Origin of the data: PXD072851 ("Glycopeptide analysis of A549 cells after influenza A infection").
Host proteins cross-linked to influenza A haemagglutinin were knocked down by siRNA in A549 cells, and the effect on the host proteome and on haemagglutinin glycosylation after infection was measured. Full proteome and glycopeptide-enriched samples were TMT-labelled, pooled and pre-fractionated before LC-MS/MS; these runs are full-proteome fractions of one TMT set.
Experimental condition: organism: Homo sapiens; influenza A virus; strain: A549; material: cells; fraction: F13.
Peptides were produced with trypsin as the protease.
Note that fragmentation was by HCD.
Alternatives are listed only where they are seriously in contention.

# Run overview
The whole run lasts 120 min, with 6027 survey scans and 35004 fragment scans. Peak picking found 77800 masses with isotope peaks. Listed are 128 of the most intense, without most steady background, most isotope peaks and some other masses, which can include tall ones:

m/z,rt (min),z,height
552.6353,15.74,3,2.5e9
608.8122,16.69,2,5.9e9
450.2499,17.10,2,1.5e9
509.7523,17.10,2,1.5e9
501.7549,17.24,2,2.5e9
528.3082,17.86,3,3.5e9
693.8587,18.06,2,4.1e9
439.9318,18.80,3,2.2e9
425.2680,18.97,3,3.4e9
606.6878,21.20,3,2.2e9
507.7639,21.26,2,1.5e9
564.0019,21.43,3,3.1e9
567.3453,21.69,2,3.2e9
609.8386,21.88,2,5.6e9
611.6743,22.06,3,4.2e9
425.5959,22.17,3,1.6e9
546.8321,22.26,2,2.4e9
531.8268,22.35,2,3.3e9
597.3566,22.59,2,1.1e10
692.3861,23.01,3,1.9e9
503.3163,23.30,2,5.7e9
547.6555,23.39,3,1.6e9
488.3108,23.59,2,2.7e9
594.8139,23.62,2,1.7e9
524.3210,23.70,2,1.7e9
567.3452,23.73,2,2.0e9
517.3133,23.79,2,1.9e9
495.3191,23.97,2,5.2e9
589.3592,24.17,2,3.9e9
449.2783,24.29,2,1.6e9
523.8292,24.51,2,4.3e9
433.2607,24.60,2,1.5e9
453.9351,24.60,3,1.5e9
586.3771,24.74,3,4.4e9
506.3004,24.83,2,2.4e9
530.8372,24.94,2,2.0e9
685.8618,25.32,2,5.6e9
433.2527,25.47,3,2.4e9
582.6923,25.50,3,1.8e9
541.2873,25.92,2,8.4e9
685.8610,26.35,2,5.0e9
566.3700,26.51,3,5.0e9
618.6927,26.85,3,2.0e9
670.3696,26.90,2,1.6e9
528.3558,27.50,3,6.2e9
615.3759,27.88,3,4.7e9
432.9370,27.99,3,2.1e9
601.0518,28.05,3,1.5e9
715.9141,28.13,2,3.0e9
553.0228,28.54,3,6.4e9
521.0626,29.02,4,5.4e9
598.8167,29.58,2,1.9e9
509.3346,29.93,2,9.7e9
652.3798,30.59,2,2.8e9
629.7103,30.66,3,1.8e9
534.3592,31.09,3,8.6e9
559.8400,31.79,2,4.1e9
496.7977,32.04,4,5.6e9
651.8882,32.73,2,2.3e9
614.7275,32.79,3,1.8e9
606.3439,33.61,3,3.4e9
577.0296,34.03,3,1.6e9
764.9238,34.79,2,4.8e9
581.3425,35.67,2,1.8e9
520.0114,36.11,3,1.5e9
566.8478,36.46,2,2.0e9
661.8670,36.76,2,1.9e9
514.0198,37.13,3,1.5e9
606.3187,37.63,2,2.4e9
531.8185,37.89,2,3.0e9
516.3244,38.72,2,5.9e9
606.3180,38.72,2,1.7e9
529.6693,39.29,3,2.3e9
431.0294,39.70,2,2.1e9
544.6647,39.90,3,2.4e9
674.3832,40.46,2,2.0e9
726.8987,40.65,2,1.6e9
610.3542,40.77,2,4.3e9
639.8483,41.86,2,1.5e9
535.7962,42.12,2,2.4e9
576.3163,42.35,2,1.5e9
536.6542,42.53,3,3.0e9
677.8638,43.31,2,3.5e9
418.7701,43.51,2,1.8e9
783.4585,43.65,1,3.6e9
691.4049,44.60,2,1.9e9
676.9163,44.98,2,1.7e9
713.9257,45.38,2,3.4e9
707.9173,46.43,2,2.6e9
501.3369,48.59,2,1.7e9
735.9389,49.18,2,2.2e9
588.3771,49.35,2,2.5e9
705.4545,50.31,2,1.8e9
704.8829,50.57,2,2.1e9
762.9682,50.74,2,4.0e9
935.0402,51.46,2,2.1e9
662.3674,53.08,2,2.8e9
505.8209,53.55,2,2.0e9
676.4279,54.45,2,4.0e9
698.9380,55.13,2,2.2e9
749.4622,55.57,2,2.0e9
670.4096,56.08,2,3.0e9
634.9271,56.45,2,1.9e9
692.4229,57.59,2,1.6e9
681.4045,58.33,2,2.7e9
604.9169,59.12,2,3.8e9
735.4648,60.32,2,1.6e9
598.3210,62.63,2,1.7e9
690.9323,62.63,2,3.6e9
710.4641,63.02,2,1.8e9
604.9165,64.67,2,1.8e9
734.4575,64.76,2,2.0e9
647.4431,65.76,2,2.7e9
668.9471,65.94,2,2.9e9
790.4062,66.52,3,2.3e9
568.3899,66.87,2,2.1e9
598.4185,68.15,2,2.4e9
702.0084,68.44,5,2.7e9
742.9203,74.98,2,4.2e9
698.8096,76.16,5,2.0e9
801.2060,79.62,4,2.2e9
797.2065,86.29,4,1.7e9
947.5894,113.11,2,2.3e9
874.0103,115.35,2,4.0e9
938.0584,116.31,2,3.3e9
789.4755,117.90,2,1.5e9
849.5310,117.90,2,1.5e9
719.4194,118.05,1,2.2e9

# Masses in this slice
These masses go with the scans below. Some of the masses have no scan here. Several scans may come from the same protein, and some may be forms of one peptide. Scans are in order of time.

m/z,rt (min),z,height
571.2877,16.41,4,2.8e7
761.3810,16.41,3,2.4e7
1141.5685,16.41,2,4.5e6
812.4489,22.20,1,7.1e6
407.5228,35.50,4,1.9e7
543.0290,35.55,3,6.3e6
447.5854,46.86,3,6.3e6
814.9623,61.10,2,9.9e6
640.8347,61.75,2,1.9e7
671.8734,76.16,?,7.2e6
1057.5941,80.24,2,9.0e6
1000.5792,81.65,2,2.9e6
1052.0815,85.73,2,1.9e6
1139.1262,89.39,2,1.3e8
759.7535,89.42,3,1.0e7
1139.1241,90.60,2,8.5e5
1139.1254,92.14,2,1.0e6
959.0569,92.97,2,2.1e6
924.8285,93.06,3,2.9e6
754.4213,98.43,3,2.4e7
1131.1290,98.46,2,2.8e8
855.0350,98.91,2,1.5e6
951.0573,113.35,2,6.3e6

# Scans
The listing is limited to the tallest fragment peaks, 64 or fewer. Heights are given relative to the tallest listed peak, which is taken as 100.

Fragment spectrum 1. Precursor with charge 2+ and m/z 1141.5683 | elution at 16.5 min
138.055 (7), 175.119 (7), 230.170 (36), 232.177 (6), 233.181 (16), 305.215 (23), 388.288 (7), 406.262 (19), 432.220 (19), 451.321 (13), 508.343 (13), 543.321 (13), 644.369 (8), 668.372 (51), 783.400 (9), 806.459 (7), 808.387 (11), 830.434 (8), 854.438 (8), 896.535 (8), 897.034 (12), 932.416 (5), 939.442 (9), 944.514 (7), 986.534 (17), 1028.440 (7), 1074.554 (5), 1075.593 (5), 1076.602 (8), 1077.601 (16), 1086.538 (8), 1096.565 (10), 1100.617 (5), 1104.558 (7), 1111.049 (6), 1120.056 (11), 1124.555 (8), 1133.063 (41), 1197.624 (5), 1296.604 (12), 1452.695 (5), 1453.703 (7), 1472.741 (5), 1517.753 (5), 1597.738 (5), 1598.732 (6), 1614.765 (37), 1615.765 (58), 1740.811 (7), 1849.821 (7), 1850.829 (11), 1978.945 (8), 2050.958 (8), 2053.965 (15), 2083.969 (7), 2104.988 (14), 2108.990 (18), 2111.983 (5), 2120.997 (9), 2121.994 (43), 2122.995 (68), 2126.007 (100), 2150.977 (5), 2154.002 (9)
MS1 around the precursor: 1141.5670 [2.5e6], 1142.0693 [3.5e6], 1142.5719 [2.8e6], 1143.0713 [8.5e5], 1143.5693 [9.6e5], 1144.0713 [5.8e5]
Peaks accounted for: y1 +K(+304.21) 451.321 | y2 +G 508.343 | y3 +C(+57.02) 668.372 | y4 +D 783.400 | y5 +A 854.438 | y9 1296.604 | y10 +R 1452.695 | b1 +(+304.21)-T 406.262 | b2 +H 543.321 | b3 +T 644.369 | b5 +GE 830.434 | b6 +R 986.534 | b8 +PN 1197.624 | b12 1614.765 | b12-NH3 1597.738 | parent-NH3++ 1133.063 | tag ion 305.215 | y10 isotope 1453.703 | b12-NH3 isotope 1598.732 | b12 isotope 1615.765
Suggested sequence: (+304.21)-THTGERPNAC(+57.02)ADC(+57.02)GK(+304.21), 0.99
From: Zinc finger protein 787 (ZNF787, Q6DD87)

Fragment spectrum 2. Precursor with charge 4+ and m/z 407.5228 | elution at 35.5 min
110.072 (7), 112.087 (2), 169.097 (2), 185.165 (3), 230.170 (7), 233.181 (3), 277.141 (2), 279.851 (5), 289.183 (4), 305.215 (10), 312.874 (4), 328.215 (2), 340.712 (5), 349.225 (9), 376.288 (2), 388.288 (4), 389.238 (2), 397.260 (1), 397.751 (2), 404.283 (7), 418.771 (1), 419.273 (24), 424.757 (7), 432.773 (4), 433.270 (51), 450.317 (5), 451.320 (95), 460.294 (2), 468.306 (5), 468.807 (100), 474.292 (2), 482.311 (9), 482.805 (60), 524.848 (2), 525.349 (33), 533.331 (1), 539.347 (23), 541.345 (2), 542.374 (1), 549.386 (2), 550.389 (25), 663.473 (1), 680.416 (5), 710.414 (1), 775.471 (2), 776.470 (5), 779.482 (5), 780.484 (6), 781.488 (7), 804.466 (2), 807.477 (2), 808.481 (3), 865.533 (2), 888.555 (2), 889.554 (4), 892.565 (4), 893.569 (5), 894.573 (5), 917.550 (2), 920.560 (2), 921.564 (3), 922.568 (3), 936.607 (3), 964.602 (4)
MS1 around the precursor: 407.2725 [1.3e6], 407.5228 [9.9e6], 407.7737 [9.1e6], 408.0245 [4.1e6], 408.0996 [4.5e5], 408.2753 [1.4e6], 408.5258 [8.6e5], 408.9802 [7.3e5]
Peaks accounted for: y1 +K(+304.21) 451.320 | y2 +V 550.389 | y3 +L 663.473 | b1 +(+304.21)-V 404.283 | b2 +H 541.345 | b3++ +R 349.225 | b4++ +P 397.751 | b5 +A 865.533 | b5++ 433.270 | b5+++ 289.183 | b6 +V 964.602 | b6++ 482.805 | b7++ +L 539.347 | b3-NH3 680.416 | b3-NH3++ 340.712 | b4-NH3++ 389.238 | b5-NH3++ 424.757 | b6-NH3++ 474.292 | a1 376.288 | a6 936.607 | int. PA 169.097 | immonium H 110.072 | immonium R-NH3 112.087 | tag ion 305.215
Suggested sequence: (+304.21)-VHRPAVLVK(+304.21), 0.99
From: Dihydroorotate dehydrogenase (quinone), mitochondrial (DHODH, Q02127)

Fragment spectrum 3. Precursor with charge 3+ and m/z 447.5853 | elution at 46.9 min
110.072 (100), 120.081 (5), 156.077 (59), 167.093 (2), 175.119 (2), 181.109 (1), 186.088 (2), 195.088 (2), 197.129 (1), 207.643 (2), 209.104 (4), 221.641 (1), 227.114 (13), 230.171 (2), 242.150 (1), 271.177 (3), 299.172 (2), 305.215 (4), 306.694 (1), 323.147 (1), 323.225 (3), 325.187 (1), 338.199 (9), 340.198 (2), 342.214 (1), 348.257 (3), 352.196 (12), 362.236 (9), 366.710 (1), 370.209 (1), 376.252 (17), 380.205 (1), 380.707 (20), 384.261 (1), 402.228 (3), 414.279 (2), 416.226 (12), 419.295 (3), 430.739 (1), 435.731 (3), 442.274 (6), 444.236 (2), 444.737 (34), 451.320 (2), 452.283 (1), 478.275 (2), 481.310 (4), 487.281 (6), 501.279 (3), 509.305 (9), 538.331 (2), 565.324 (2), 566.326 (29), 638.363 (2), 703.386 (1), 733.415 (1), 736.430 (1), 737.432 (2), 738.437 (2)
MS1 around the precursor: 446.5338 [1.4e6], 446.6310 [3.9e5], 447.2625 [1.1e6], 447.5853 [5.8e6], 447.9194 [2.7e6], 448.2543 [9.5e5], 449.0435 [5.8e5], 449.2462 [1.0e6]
Peaks accounted for: y1 +H 156.077 | y2 +A 227.114 | y3 +L 340.198 | y7 638.363 | b1 +(+304.21)-G 362.236 | b2 +F 509.305 | b3 +G 566.326 | b4 +H 703.386 | b4++ 352.196 | b5++ +G 380.707 | b6++ +A 416.226 | b7++ +G 444.737 | b8++ +L 501.279 | y2-H2O 209.104 | b7-H2O++ 435.731 | a2 481.310 | a3 538.331 | int. GH-CO 167.093 | int. GAG 186.088 | int. GH 195.088 | int. AGL 242.150 | int. GAGL 299.172 | int. GHGA 323.147 | immonium H 110.072 | immonium F 120.081 | tag ion 305.215
Suggested sequence: (+304.21)-GFGHGAGLLAH, 0.99
From: Zinc finger protein 787 (ZNF787, Q6DD87)

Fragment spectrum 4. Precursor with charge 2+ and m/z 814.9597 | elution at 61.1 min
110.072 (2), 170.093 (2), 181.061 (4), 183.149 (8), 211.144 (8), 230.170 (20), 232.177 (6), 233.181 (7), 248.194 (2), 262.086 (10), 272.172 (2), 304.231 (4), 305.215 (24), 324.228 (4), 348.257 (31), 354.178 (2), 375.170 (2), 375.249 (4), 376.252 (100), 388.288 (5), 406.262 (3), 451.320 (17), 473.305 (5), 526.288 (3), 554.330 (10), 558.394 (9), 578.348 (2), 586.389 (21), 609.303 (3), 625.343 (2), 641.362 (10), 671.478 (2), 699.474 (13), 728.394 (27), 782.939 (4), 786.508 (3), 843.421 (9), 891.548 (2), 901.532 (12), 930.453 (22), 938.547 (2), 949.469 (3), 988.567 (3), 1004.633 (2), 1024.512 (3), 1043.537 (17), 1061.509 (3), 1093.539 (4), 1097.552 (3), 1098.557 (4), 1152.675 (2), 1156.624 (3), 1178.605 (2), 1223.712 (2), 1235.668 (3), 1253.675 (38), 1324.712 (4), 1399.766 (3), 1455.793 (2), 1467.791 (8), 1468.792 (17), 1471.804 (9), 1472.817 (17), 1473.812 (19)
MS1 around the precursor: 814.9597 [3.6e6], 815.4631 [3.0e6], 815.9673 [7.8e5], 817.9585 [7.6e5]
Peaks accounted for: y1 +K(+304.21) 451.320 | y2 +C 554.330 | y3 +S 641.362 | y4 +S 728.394 | y5 +D 843.421 | y6 +S 930.453 | y7 +L 1043.537 | y8 +I 1156.624 | y9 +P 1253.675 | b1 +(+304.21)-A 376.252 | b2 +P 473.305 | b3 +I 586.389 | b4 +L 699.474 | b5 +S 786.508 | b6 +D 901.532 | b7 +S 988.567 | b9 +SC 1178.605 | y9-H2O 1235.668 | a1 348.257 | a3 558.394 | a4 671.478 | int. PI-CO 183.149 | int. PI 211.144 | int. PIL 324.228 | int. PILSD 526.288 | tag ion 305.215
Suggested sequence: (+304.21)-APILSDSSCK(+304.21), 0.99
From: Serine protease 1 (PRSS1, P00760, Bos taurus), a common contaminant

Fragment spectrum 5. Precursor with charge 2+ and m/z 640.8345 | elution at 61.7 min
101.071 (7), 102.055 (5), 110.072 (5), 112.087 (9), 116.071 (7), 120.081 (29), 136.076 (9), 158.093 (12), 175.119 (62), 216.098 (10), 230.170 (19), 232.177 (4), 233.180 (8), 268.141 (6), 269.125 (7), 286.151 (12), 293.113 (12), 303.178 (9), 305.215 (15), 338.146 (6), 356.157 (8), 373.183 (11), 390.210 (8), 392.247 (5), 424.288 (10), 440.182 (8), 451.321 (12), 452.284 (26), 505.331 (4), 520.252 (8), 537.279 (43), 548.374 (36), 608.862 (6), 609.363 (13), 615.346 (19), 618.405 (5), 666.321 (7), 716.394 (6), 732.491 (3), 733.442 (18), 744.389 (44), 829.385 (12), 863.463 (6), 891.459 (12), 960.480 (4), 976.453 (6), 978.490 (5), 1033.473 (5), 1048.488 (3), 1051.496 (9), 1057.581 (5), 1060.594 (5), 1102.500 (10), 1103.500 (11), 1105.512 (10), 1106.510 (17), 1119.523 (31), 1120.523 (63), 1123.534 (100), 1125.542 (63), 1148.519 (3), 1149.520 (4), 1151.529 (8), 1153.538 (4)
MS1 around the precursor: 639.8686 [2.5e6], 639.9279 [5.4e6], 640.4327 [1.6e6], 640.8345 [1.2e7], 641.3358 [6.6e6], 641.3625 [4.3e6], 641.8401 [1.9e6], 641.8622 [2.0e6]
Peaks accounted for: y1 +R 175.119 | y2 +Q 303.178 | y3 +S 390.210 | y4 +F 537.279 | y5 +E 666.321 | y6 +Y 829.385 | b1 +(+304.21)-F 452.284 | b2 +Y 615.346 | b3 +E 744.389 | b4 +F 891.459 | b5 +S 978.490 | y1-NH3 158.093 | y2-NH3 286.151 | y3-NH3 373.183 | y4-NH3 520.252 | b5-H2O 960.480 | a1 424.288 | a3 716.394 | a4 863.463 | int. YEF 440.182 | immonium Q 101.071 | immonium E 102.055 | immonium R-NH3 112.087 | immonium F 120.081 | immonium Y 136.076 | tag ion 305.215
Suggested sequence: (+304.21)-FYEFSQR, 0.99
From: CYFIP-related Rac1 interactor B (CYRIB, Q9NUQ9)

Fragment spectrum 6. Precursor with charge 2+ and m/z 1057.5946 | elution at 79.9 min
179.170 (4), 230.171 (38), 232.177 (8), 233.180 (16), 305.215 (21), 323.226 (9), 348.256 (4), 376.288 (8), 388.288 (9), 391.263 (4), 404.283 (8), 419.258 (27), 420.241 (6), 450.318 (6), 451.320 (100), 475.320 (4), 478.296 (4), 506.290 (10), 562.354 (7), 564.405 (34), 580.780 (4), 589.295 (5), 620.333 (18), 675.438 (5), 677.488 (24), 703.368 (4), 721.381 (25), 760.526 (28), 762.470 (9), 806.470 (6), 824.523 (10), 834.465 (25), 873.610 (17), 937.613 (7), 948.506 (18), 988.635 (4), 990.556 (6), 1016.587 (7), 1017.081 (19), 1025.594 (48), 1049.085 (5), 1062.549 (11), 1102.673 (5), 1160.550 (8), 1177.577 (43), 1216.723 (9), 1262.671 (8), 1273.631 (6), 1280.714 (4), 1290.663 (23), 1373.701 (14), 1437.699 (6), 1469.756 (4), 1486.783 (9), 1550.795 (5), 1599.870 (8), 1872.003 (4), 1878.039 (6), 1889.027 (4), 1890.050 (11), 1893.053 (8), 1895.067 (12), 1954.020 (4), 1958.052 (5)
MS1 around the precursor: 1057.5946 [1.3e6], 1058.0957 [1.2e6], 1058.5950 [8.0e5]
Peaks accounted for: y1 +K(+304.21) 451.320 | y2 +I 564.405 | y3 +L 677.488 | y4 +M(+15.99) 824.523 | y5 +I 937.613 | y8 +NND 1280.714 | b1 +(+304.21)-N 419.258 | b2 +S 506.290 | b3 +N 620.333 | b4 +T 721.381 | b5 +L 834.465 | b6 +N 948.506 | b7 +N 1062.549 | b8 +D 1177.577 | b9 +I 1290.663 | b10 +M(+15.99) 1437.699 | b11 +L 1550.795 | y4-CH4SO 760.526 | y5-CH4SO 873.610 | y6-CH4SO 988.635 | y7-CH4SO 1102.673 | y8-CH4SO 1216.723 | b4-H2O 703.368 | b8-NH3 1160.550 | b9-NH3 1273.631 | b10-CH4SO 1373.701 | b11-CH4SO 1486.783 | b12-CH4SO 1599.870 | a1 391.263 | a2 478.296 | a5 806.470 | a9 1262.671 | parent-CH4SO++ 1025.594 | parent-NH3++ 1049.085 | tag ion 305.215
Suggested sequence: (+304.21)-NSNTLNNDIM(+15.99)LIK(+304.21), 0.99
From: Serine protease 1 (PRSS1, P00760, Bos taurus), a common contaminant

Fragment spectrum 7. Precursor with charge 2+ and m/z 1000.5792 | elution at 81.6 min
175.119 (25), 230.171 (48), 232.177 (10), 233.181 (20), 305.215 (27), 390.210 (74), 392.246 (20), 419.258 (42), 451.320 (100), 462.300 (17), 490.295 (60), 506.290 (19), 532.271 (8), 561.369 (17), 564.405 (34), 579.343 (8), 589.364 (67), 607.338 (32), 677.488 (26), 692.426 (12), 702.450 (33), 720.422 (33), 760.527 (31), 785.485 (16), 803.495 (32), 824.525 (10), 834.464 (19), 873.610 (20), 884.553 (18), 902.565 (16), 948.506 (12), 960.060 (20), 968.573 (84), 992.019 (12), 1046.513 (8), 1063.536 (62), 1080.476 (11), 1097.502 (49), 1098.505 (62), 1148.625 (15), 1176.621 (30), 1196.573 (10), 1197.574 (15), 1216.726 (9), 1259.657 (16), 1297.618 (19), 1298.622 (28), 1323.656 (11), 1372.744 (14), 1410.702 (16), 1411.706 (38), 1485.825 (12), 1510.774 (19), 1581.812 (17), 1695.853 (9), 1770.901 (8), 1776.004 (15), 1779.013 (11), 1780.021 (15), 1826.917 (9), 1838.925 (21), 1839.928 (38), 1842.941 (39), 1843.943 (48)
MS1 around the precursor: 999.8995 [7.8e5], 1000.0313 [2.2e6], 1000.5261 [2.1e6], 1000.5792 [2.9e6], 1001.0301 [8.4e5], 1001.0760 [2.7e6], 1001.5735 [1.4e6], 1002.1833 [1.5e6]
Compared with scan 6, the neutral mass is about 114.03 Da lighter. Shared peaks include that scan's y1, y2, y3 and y4. Moved by the same mass: that scan's b3 to 506.290 (b2 here), b4 to 607.338 (b3 here), b5 to 720.422 (b4 here), b6 to 834.464 (b5 here), b7 to 948.506 (b6 here).
Peaks accounted for: y1 +K(+304.21) 451.320 | y2 +I 564.405 | y3 +L 677.488 | y4 +M(+15.99) 824.525 | b1 +(+304.21)-S 392.246 | b2 +N 506.290 | b3 +T 607.338 | b4 +L 720.422 | b5 +N 834.464 | b6 +N 948.506 | b7 +D 1063.536 | b8 +I 1176.621 | b9 +M(+15.99) 1323.656 | y4-CH4SO 760.527 | y5-CH4SO 873.610 | y8-CH4SO 1216.726 | b7-NH3 1046.513 | b9-CH4SO 1259.657 | b10-CH4SO 1372.744 | b11-CH4SO 1485.825 | a3 579.343 | a4 692.426 | a8 1148.625 | parent-CH4SO++ 968.573 | tag ion 305.215
Suggested sequence: (+304.21)-SNTLNNDIM(+15.99)LIK(+304.21), 0.90
From: Serine protease 1 (PRSS1, P00760, Bos taurus), a common contaminant

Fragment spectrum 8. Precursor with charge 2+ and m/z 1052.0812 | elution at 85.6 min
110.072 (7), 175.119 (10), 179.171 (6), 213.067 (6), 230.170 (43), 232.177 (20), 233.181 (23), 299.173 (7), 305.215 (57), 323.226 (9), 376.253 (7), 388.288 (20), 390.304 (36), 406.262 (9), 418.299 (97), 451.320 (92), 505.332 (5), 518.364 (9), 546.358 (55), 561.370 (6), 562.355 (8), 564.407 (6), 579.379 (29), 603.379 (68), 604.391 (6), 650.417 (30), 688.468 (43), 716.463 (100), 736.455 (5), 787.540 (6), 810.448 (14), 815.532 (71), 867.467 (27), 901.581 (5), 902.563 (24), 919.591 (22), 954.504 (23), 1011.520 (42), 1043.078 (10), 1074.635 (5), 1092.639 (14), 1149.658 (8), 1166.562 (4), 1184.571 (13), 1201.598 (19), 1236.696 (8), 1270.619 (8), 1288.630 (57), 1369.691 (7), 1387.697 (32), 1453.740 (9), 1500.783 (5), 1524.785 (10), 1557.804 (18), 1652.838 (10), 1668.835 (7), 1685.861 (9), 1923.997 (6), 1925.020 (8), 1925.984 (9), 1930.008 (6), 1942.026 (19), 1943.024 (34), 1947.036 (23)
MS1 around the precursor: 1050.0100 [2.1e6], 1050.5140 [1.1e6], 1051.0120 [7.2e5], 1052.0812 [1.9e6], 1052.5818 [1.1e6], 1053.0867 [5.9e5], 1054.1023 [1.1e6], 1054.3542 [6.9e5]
Peaks accounted for: y1 +K(+304.21) 451.320 | y2 +Q 579.379 | y3 +A 650.417 | y4 +C(+57.02) 810.448 | y5 +G 867.467 | y6 +S 954.504 | y7 +G 1011.520 | y8 +W(+3.99) 1201.598 | y9 +S 1288.630 | y10 +V 1387.697 | y11 +I 1500.783 | y12 +G 1557.804 | y13 +Q 1685.861 | b1 +(+304.21)-L 418.299 | b2 +Q 546.358 | b3 +G 603.379 | b4 +I 716.463 | b5 +V 815.532 | b6 +S 902.563 | b7 +W(+3.99) 1092.639 | b8 +G 1149.658 | b9 +S 1236.696 | b11 +GC(+57.02) 1453.740 | b12 +A 1524.785 | b13 +Q 1652.838 | y2-H2O 561.370 | y2-NH3 562.355 | y8-NH3 1184.571 | y9-H2O 1270.619 | y10-H2O 1369.691 | y13-NH3 1668.835 | b7-H2O 1074.635 | a1 390.304 | a2 518.364 | a4 688.468 | a5 787.540 | parent-H2O++ 1043.078 | int. QGI 299.173 | tag ion 305.215
Suggested sequence: (+304.21)-LQGIVSW(+3.99)GSGC(+57.02)AQK(+304.21), 0.90
From: Serine protease 1 (PRSS1, P00760, Bos taurus), a common contaminant

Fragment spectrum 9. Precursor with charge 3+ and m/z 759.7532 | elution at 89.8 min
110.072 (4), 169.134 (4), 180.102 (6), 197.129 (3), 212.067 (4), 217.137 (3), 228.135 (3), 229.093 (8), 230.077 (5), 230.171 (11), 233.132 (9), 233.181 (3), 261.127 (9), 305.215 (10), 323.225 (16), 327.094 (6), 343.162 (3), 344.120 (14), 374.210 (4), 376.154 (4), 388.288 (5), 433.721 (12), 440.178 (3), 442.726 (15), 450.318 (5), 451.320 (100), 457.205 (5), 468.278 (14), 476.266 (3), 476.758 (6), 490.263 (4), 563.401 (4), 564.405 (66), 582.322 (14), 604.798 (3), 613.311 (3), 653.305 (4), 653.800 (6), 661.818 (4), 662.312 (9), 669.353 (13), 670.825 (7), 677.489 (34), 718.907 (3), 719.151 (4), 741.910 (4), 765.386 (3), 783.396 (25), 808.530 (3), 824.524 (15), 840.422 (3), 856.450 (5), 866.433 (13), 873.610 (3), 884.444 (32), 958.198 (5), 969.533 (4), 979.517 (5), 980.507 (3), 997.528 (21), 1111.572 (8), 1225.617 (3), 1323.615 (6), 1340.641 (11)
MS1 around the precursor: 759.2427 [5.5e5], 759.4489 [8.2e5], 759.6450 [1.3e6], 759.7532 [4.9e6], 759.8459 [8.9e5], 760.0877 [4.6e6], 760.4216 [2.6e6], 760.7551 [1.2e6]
Against scan 6, this peptide measures about 163.06 Da heavier. Shared peaks include that scan's y1, y2, y3 and y4. Moved by the same mass: that scan's b1 to 582.322 (b2 here), b2 to 669.353 (b3 here), b3 to 783.396 (b4 here), b4 to 884.444 (b5 here), b5 to 997.528 (b6 here).
Peaks accounted for: y1 +K(+304.21) 451.320 | y2 +I 564.405 | y3 +L 677.489 | y4 +M(+15.99) 824.524 | b1 +(+304.21)-Y 468.278 | b2 +N 582.322 | b3 +S 669.353 | b4 +N 783.396 | b5 +T 884.444 | b6 +L 997.528 | b7 +N 1111.572 | b8 +N 1225.617 | b9 +D 1340.641 | y5-CH4SO 873.610 | b4-H2O 765.386 | b5-H2O 866.433 | b6-H2O 979.517 | b6-NH3 980.507 | b9-NH3 1323.615 | a5 856.450 | a6 969.533 | int. LN 228.135 | int. NN 229.093 | int. ND 230.077 | int. IM(+15.99)-CO 233.132 | int. IM(+15.99) 261.127 | int. NDI 343.162 | int. NND 344.120 | int. IM(+15.99)L 374.210 | int. DIM(+15.99) 376.154 | int. LNND 457.205 | tag ion 305.215
Suggested sequence: (+304.21)-YNSNTLNNDIM(+15.99)LIK(+304.21), 0.99
From: Serine protease 1 (PRSS1, P00760, Bos taurus), a common contaminant

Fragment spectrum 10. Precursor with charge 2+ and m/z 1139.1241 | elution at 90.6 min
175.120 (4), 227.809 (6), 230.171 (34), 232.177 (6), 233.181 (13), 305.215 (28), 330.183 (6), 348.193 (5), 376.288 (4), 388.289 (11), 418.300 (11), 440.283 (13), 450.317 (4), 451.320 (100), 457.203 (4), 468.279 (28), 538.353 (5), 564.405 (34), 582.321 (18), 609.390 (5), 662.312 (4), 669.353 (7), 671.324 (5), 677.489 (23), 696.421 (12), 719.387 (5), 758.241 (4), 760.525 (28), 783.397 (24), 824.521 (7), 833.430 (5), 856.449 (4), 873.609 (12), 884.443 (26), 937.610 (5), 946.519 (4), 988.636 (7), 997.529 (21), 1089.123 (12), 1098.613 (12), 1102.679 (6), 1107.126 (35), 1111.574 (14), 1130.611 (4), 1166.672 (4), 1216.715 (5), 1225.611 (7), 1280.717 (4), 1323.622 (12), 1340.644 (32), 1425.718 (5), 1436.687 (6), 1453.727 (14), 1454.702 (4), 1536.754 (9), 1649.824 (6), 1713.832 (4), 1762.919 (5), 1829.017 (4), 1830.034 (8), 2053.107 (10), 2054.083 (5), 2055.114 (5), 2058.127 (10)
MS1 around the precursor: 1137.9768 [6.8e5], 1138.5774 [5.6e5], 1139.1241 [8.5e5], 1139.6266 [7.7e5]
The same neutral mass as scan 9, in a different charge state. Shared peaks include that scan's b6, b7, b8, b9, y1, y2, y3 and y4.
Peaks accounted for: y1 +K(+304.21) 451.320 | y2 +I 564.405 | y3 +L 677.489 | y4 +M(+15.99) 824.521 | y5 +I 937.610 | y7 +ND 1166.672 | y8 +N 1280.717 | b1 +(+304.21)-Y 468.279 | b2 +N 582.321 | b3 +S 669.353 | b4 +N 783.397 | b5 +T 884.443 | b6 +L 997.529 | b7 +N 1111.574 | b8 +N 1225.611 | b9 +D 1340.644 | b10 +I 1453.727 | b12 +M(+15.99)L 1713.832 | y4-CH4SO 760.525 | y5-CH4SO 873.609 | y6-CH4SO 988.636 | y7-CH4SO 1102.679 | b9-NH3 1323.622 | b10-NH3 1436.687 | b11-CH4SO 1536.754 | a1 440.283 | a5 856.449 | parent-CH4SO++ 1107.126 | parent-NH3++ 1130.611 | int. LNND 457.203 | tag ion 305.215
Suggested sequence: (+304.21)-YNSNTLNNDIM(+15.99)LIK(+304.21), 0.99
From: Serine protease 1 (PRSS1, P00760, Bos taurus), a common contaminant

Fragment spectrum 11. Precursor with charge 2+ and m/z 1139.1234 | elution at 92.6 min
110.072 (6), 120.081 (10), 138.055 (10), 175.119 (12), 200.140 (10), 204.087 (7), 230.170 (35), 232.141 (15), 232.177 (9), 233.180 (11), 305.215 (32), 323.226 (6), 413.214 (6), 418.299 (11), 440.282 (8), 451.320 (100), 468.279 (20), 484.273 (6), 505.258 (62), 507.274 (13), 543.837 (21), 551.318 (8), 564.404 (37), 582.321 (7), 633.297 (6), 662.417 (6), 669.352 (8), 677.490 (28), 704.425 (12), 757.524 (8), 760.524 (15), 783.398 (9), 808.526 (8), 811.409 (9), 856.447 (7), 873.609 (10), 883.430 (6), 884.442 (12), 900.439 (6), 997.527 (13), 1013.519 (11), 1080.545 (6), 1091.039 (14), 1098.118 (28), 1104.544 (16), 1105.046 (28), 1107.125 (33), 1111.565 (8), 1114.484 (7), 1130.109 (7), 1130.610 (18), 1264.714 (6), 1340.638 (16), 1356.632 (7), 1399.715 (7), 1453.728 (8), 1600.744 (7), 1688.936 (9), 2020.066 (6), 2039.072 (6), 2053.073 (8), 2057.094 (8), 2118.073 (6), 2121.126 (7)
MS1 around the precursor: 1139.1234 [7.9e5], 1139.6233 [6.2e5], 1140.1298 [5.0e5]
Same precursor as scan 10, but 2 min later. Recurring here: scan 10's b5, b6, b7, b9, b10, y1, y2 and y3.
Peaks accounted for: y1 +K(+304.21) 451.320 | y2 +I 564.404 | y3 +L 677.490 | b1 +(+304.21)-Y 468.279 | b2 +N 582.321 | b3 +S 669.352 | b4 +N 783.398 | b5 +T 884.442 | b6 +L 997.527 | b7 +N 1111.565 | b9 +ND 1340.638 | b10 +I 1453.728 | b11 +M(+15.99) 1600.744 | y4-CH4SO 760.524 | y5-CH4SO 873.609 | a1 440.282 | a5 856.447 | parent-CH4SO++ 1107.125 | parent-H2O++ 1130.109 | parent-NH3++ 1130.610 | tag ion 305.215
Suggested sequence: (+304.21)-YNSNTLNNDIM(+15.99)LIK(+304.21), 0.99
From: Serine protease 1 (PRSS1, P00760, Bos taurus), a common contaminant

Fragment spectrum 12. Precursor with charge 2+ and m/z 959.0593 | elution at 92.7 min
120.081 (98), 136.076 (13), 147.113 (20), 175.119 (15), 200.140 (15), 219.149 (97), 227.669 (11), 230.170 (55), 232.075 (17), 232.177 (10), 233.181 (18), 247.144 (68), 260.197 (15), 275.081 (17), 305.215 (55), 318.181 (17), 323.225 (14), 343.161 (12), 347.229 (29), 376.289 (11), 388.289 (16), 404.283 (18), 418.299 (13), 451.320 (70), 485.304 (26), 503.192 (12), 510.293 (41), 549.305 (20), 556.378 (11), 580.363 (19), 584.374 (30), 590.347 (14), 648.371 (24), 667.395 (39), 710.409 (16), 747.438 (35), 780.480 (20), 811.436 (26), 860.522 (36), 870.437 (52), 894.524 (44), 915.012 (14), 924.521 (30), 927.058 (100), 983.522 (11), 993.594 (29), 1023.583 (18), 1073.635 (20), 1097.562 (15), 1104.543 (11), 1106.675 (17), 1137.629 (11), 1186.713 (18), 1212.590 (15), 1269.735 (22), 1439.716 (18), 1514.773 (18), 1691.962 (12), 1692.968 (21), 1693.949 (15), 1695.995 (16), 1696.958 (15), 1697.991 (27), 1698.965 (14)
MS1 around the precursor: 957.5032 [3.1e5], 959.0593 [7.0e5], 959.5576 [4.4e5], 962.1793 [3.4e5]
Peaks accounted for: y1 +K(+304.21) 451.320 | y2 +E 580.363 | y3 +S 667.395 | y4 +L 780.480 | y5 +N 894.524 | y6 +V 993.594 | y7 +L 1106.675 | y8 +Y 1269.735 | b2 +(+304.21)-PM(+15.99) 549.305 | b3 +V 648.371 | b4 +Y 811.436 | b5 +L 924.521 | b6 +V 1023.583 | b7 +N 1137.629 | b2-CH4SO 485.304 | b3-CH4SO 584.374 | b4-CH4SO 747.438 | b5-CH4SO 860.522 | b7-CH4SO 1073.635 | b8-CH4SO 1186.713 | parent-CH4SO++ 927.058 | immonium Y 136.076 | tag ion 305.215
Suggested sequence: (+304.21)-PM(+15.99)VYLVNLSEK(+304.21), 0.99
From: Obg-like ATPase 1 (OLA1, Q9NTK5)

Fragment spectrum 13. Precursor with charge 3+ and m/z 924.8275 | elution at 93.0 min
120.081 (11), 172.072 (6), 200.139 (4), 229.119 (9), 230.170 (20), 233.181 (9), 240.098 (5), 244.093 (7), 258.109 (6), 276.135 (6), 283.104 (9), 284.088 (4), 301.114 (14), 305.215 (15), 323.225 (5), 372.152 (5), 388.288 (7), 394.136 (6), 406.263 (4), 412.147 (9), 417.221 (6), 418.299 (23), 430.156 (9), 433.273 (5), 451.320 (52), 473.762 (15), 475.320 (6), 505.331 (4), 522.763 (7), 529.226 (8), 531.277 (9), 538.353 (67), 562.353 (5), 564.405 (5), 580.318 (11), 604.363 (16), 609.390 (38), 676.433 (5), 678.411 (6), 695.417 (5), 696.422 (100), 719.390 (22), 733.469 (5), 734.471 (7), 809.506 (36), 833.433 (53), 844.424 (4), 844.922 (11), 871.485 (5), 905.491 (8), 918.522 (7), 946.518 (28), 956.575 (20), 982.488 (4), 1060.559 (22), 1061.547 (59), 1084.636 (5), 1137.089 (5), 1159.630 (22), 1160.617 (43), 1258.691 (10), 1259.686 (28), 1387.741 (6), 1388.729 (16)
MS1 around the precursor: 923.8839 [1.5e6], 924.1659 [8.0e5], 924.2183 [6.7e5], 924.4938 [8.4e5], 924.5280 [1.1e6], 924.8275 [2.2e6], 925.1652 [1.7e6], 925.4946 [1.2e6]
Peaks accounted for: y1 +K(+304.21) 451.320 | y2 +S 538.353 | y3 +A 609.390 | y4 +S 696.422 | y5 +I 809.506 | y6 +F 956.575 | y7 +Q 1084.636 | b1 +(+304.21)-L 418.299 | b2 +G 475.320 | b3 +E 604.363 | b4 +D 719.390 | b5 +N 833.433 | b6 +I 946.518 | b7 +N(+0.98) 1061.547 | b8 +V 1160.617 | b9 +V 1259.686 | b10 +E 1388.729 | y4-H2O 678.411 | a6 918.522 | int. GN 172.072 | int. IN(+0.98) 229.119 | int. EQ-H2O 240.098 | int. NE 244.093 | int. EQ 258.109 | int. QF 276.135 | int. EGN-H2O 283.104 | int. EGN 301.114 | int. NEQ 372.152 | int. EGNE 430.156 | immonium F 120.081 | tag ion 305.215
Suggested sequence: (+304.21)-LGEDNIN(+0.98)VVEGNEQFISASK(+304.21), 0.85; alternatively (+304.21)-LGEDNINVVEGN(+0.98)EQFISASK(+304.21), 0.05
From: Serine protease 1 (PRSS1, P00760, Bos taurus), a common contaminant

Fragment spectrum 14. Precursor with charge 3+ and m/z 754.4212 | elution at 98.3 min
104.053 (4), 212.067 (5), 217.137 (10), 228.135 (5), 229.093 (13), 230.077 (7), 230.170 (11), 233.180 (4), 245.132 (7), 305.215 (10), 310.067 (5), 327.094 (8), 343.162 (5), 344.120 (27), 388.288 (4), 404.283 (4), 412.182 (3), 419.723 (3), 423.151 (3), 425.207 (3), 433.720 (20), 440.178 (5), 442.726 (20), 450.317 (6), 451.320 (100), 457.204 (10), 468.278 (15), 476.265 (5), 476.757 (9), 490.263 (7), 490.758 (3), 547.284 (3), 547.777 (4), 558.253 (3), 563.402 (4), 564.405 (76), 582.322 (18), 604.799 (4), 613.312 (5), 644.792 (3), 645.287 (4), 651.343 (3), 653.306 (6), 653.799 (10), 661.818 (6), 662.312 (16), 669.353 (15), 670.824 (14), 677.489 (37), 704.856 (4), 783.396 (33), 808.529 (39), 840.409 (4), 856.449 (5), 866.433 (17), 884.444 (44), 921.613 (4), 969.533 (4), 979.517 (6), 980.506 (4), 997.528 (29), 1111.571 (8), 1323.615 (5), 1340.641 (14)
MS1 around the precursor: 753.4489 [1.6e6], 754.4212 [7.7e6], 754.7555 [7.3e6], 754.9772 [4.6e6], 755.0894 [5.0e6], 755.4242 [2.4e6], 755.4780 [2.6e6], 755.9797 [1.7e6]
Against scan 11, the neutral mass is about 15.99 Da lighter. Recurring here: scan 11's b4, b5, b6, b7, b9, y1, y2 and y3.
Peaks accounted for: y1 +K(+304.21) 451.320 | y2 +I 564.405 | y3 +L 677.489 | y4 +M 808.529 | y5 +I 921.613 | b1 +(+304.21)-Y 468.278 | b2 +N 582.322 | b3 +S 669.353 | b4 +N 783.396 | b5 +T 884.444 | b6 +L 997.528 | b7 +N 1111.571 | b9 +ND 1340.641 | b3-H2O 651.343 | b5-H2O 866.433 | b6-H2O 979.517 | b6-NH3 980.506 | b9-NH3 1323.615 | a5 856.449 | a6 969.533 | int. IM-CO 217.137 | int. LN 228.135 | int. NN 229.093 | int. ND 230.077 | int. IM 245.132 | int. NDI 343.162 | int. NND 344.120 | int. LNND 457.204 | immonium M 104.053 | tag ion 305.215
Suggested sequence: (+304.21)-YNSNTLNNDIMLIK(+304.21), 0.99
From: Serine protease 1 (PRSS1, P00760, Bos taurus), a common contaminant

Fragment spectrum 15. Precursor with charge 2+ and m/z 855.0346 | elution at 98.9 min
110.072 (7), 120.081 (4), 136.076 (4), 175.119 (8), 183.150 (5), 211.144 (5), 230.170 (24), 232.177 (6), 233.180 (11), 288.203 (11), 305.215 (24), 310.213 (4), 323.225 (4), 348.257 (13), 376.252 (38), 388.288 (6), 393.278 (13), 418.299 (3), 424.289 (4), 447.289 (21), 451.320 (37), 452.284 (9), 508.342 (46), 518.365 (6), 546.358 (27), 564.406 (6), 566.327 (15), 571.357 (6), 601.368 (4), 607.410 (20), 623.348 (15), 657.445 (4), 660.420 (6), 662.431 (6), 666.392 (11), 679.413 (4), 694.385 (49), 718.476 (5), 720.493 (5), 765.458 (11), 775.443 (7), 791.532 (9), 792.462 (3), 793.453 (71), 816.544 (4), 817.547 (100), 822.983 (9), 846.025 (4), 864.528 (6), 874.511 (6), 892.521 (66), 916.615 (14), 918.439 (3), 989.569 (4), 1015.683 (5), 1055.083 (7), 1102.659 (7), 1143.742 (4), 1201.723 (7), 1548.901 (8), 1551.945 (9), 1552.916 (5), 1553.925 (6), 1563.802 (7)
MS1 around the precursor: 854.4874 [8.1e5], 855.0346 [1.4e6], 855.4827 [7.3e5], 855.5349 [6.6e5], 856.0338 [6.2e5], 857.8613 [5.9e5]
Peaks accounted for: y1 +K(+304.21) 451.320 | y2 +G 508.342 | y3 +V 607.410 | y4 +L 720.493 | y5 +P 817.547 | y6 +V 916.615 | y7 +V 1015.683 | y9 +GA 1143.742 | b1 +(+304.21)-A 376.252 | b2 +W(+3.99) 566.327 | b3 +G 623.348 | b4 +A 694.385 | b5 +V 793.453 | b6 +V 892.521 | b7 +P 989.569 | b8 +L 1102.659 | b9 +V 1201.723 | b5-H2O 775.443 | b6-H2O 874.511 | a1 348.257 | a4 666.392 | a5 765.458 | a6 864.528 | parent-H2O++ 846.025 | int. PL-CO 183.150 | int. PL 211.144 | int. VPL 310.213 | tag ion 305.215
Suggested sequence: (+304.21)-AW(+3.99)GAVVPLVGK(+304.21), 0.90
From: CYFIP-related Rac1 interactor B (CYRIB, Q9NUQ9)

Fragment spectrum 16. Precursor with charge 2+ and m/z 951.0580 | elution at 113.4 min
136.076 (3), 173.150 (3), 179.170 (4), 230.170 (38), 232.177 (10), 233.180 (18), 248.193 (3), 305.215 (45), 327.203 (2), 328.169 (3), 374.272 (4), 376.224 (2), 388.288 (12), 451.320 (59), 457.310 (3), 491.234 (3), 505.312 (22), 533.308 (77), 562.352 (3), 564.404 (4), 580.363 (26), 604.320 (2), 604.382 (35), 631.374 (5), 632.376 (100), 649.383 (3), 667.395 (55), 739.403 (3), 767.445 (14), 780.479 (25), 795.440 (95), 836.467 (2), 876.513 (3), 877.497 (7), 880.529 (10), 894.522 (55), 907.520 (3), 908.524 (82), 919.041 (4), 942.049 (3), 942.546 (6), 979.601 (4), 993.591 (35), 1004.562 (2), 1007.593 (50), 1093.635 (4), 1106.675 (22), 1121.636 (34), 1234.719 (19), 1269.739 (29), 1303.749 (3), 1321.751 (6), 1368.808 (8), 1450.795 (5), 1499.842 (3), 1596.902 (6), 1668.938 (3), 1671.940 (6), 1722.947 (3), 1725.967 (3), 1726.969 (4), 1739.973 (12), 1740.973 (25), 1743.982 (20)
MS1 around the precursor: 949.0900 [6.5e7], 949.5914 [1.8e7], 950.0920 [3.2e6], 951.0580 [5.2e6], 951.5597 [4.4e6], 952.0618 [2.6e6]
Relative to scan 12, the neutral mass is about 16.00 Da lighter. The peaks in common include that scan's y1, y2, y3, y4, y5, y6, y7 and y8. Moved by the same mass: scan 12's b2 to 533.308, b3 to 632.376, b4 to 795.440, b5 to 908.524, b6 to 1007.593.
Peaks accounted for: y1 +K(+304.21) 451.320 | y2 +E 580.363 | y3 +S 667.395 | y4 +L 780.479 | y5 +N 894.522 | y6 +V 993.591 | y7 +L 1106.675 | y8 +Y 1269.739 | y9 +V 1368.808 | y10 +M 1499.842 | b2 +(+304.21)-PM 533.308 | b3 +V 632.376 | b4 +Y 795.440 | b5 +L 908.524 | b6 +V 1007.593 | b7 +N 1121.636 | b8 +L 1234.719 | b9 +S 1321.751 | b10 +E 1450.795 | y2-H2O 562.352 | y3-H2O 649.383 | y5-H2O 876.513 | y5-NH3 877.497 | b9-H2O 1303.749 | a1 374.272 | a2 505.312 | a3 604.382 | a4 767.445 | a5 880.529 | a6 979.601 | a7 1093.635 | parent-H2O++ 942.049 | parent-NH3++ 942.546 | int. LVN 327.203 | int. VYL 376.224 | immonium Y 136.076 | tag ion 305.215
Suggested sequence: (+304.21)-PMVYLVNLSEK(+304.21), 0.99
From: Obg-like ATPase 1 (OLA1, Q9NTK5)

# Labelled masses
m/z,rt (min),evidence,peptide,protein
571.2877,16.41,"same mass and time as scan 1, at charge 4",(+304.21)-THTGERPNAC(+57.02)ADC(+57.02)GK(+304.21),ZNF787
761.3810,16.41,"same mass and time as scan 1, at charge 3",(+304.21)-THTGERPNAC(+57.02)ADC(+57.02)GK(+304.21),ZNF787
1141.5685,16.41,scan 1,(+304.21)-THTGERPNAC(+57.02)ADC(+57.02)GK(+304.21),ZNF787
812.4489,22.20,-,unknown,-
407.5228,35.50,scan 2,(+304.21)-VHRPAVLVK(+304.21),DHODH
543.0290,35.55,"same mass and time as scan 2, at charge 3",(+304.21)-VHRPAVLVK(+304.21),DHODH
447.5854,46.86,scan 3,(+304.21)-GFGHGAGLLAH,ZNF787
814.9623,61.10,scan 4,(+304.21)-APILSDSSCK(+304.21),"PRSS1 of Bos taurus, a contaminant"
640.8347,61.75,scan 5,(+304.21)-FYEFSQR,CYRIB
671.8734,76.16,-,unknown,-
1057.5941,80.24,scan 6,(+304.21)-NSNTLNNDIM(+15.99)LIK(+304.21),"PRSS1 of Bos taurus, a contaminant"
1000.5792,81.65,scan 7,(+304.21)-SNTLNNDIM(+15.99)LIK(+304.21),"PRSS1 of Bos taurus, a contaminant"
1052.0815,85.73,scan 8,(+304.21)-LQGIVSW(+3.99)GSGC(+57.02)AQK(+304.21),"PRSS1 of Bos taurus, a contaminant"
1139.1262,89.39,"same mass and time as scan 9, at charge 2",(+304.21)-YNSNTLNNDIM(+15.99)LIK(+304.21),"PRSS1 of Bos taurus, a contaminant"
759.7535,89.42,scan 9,(+304.21)-YNSNTLNNDIM(+15.99)LIK(+304.21),"PRSS1 of Bos taurus, a contaminant"
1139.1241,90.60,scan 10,(+304.21)-YNSNTLNNDIM(+15.99)LIK(+304.21),"PRSS1 of Bos taurus, a contaminant"
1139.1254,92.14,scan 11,(+304.21)-YNSNTLNNDIM(+15.99)LIK(+304.21),"PRSS1 of Bos taurus, a contaminant"
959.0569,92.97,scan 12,(+304.21)-PM(+15.99)VYLVNLSEK(+304.21),OLA1
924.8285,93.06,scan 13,(+304.21)-LGEDNIN(+0.98)VVEGNEQFISASK(+304.21) (site uncertain),"PRSS1 of Bos taurus, a contaminant"
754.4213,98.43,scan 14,(+304.21)-YNSNTLNNDIMLIK(+304.21),"PRSS1 of Bos taurus, a contaminant"
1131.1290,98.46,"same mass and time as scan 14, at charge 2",(+304.21)-YNSNTLNNDIMLIK(+304.21),"PRSS1 of Bos taurus, a contaminant"
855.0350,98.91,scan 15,(+304.21)-AW(+3.99)GAVVPLVGK(+304.21),CYRIB
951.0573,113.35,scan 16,(+304.21)-PMVYLVNLSEK(+304.21),OLA1

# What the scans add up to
- Scans 1 and 3: 2 peptides of Zinc finger protein 787 (ZNF787, Q6DD87). These scans cover residues 87-101 and 288-298 of its 382 residues.
- Scans 4, 6, 7, 8, 9, 10, 11, 13 and 14: 6 peptides of Serine protease 1 (PRSS1, P00760, Bos taurus), a common contaminant. These scans cover residues 73-92, 99-112, 163-172 and 210-223 of its 246 residues.
- Scans 5 and 15: 2 peptides of CYFIP-related Rac1 interactor B (CYRIB, Q9NUQ9). These scans cover residues 79-89 and 93-99 of its 324 residues.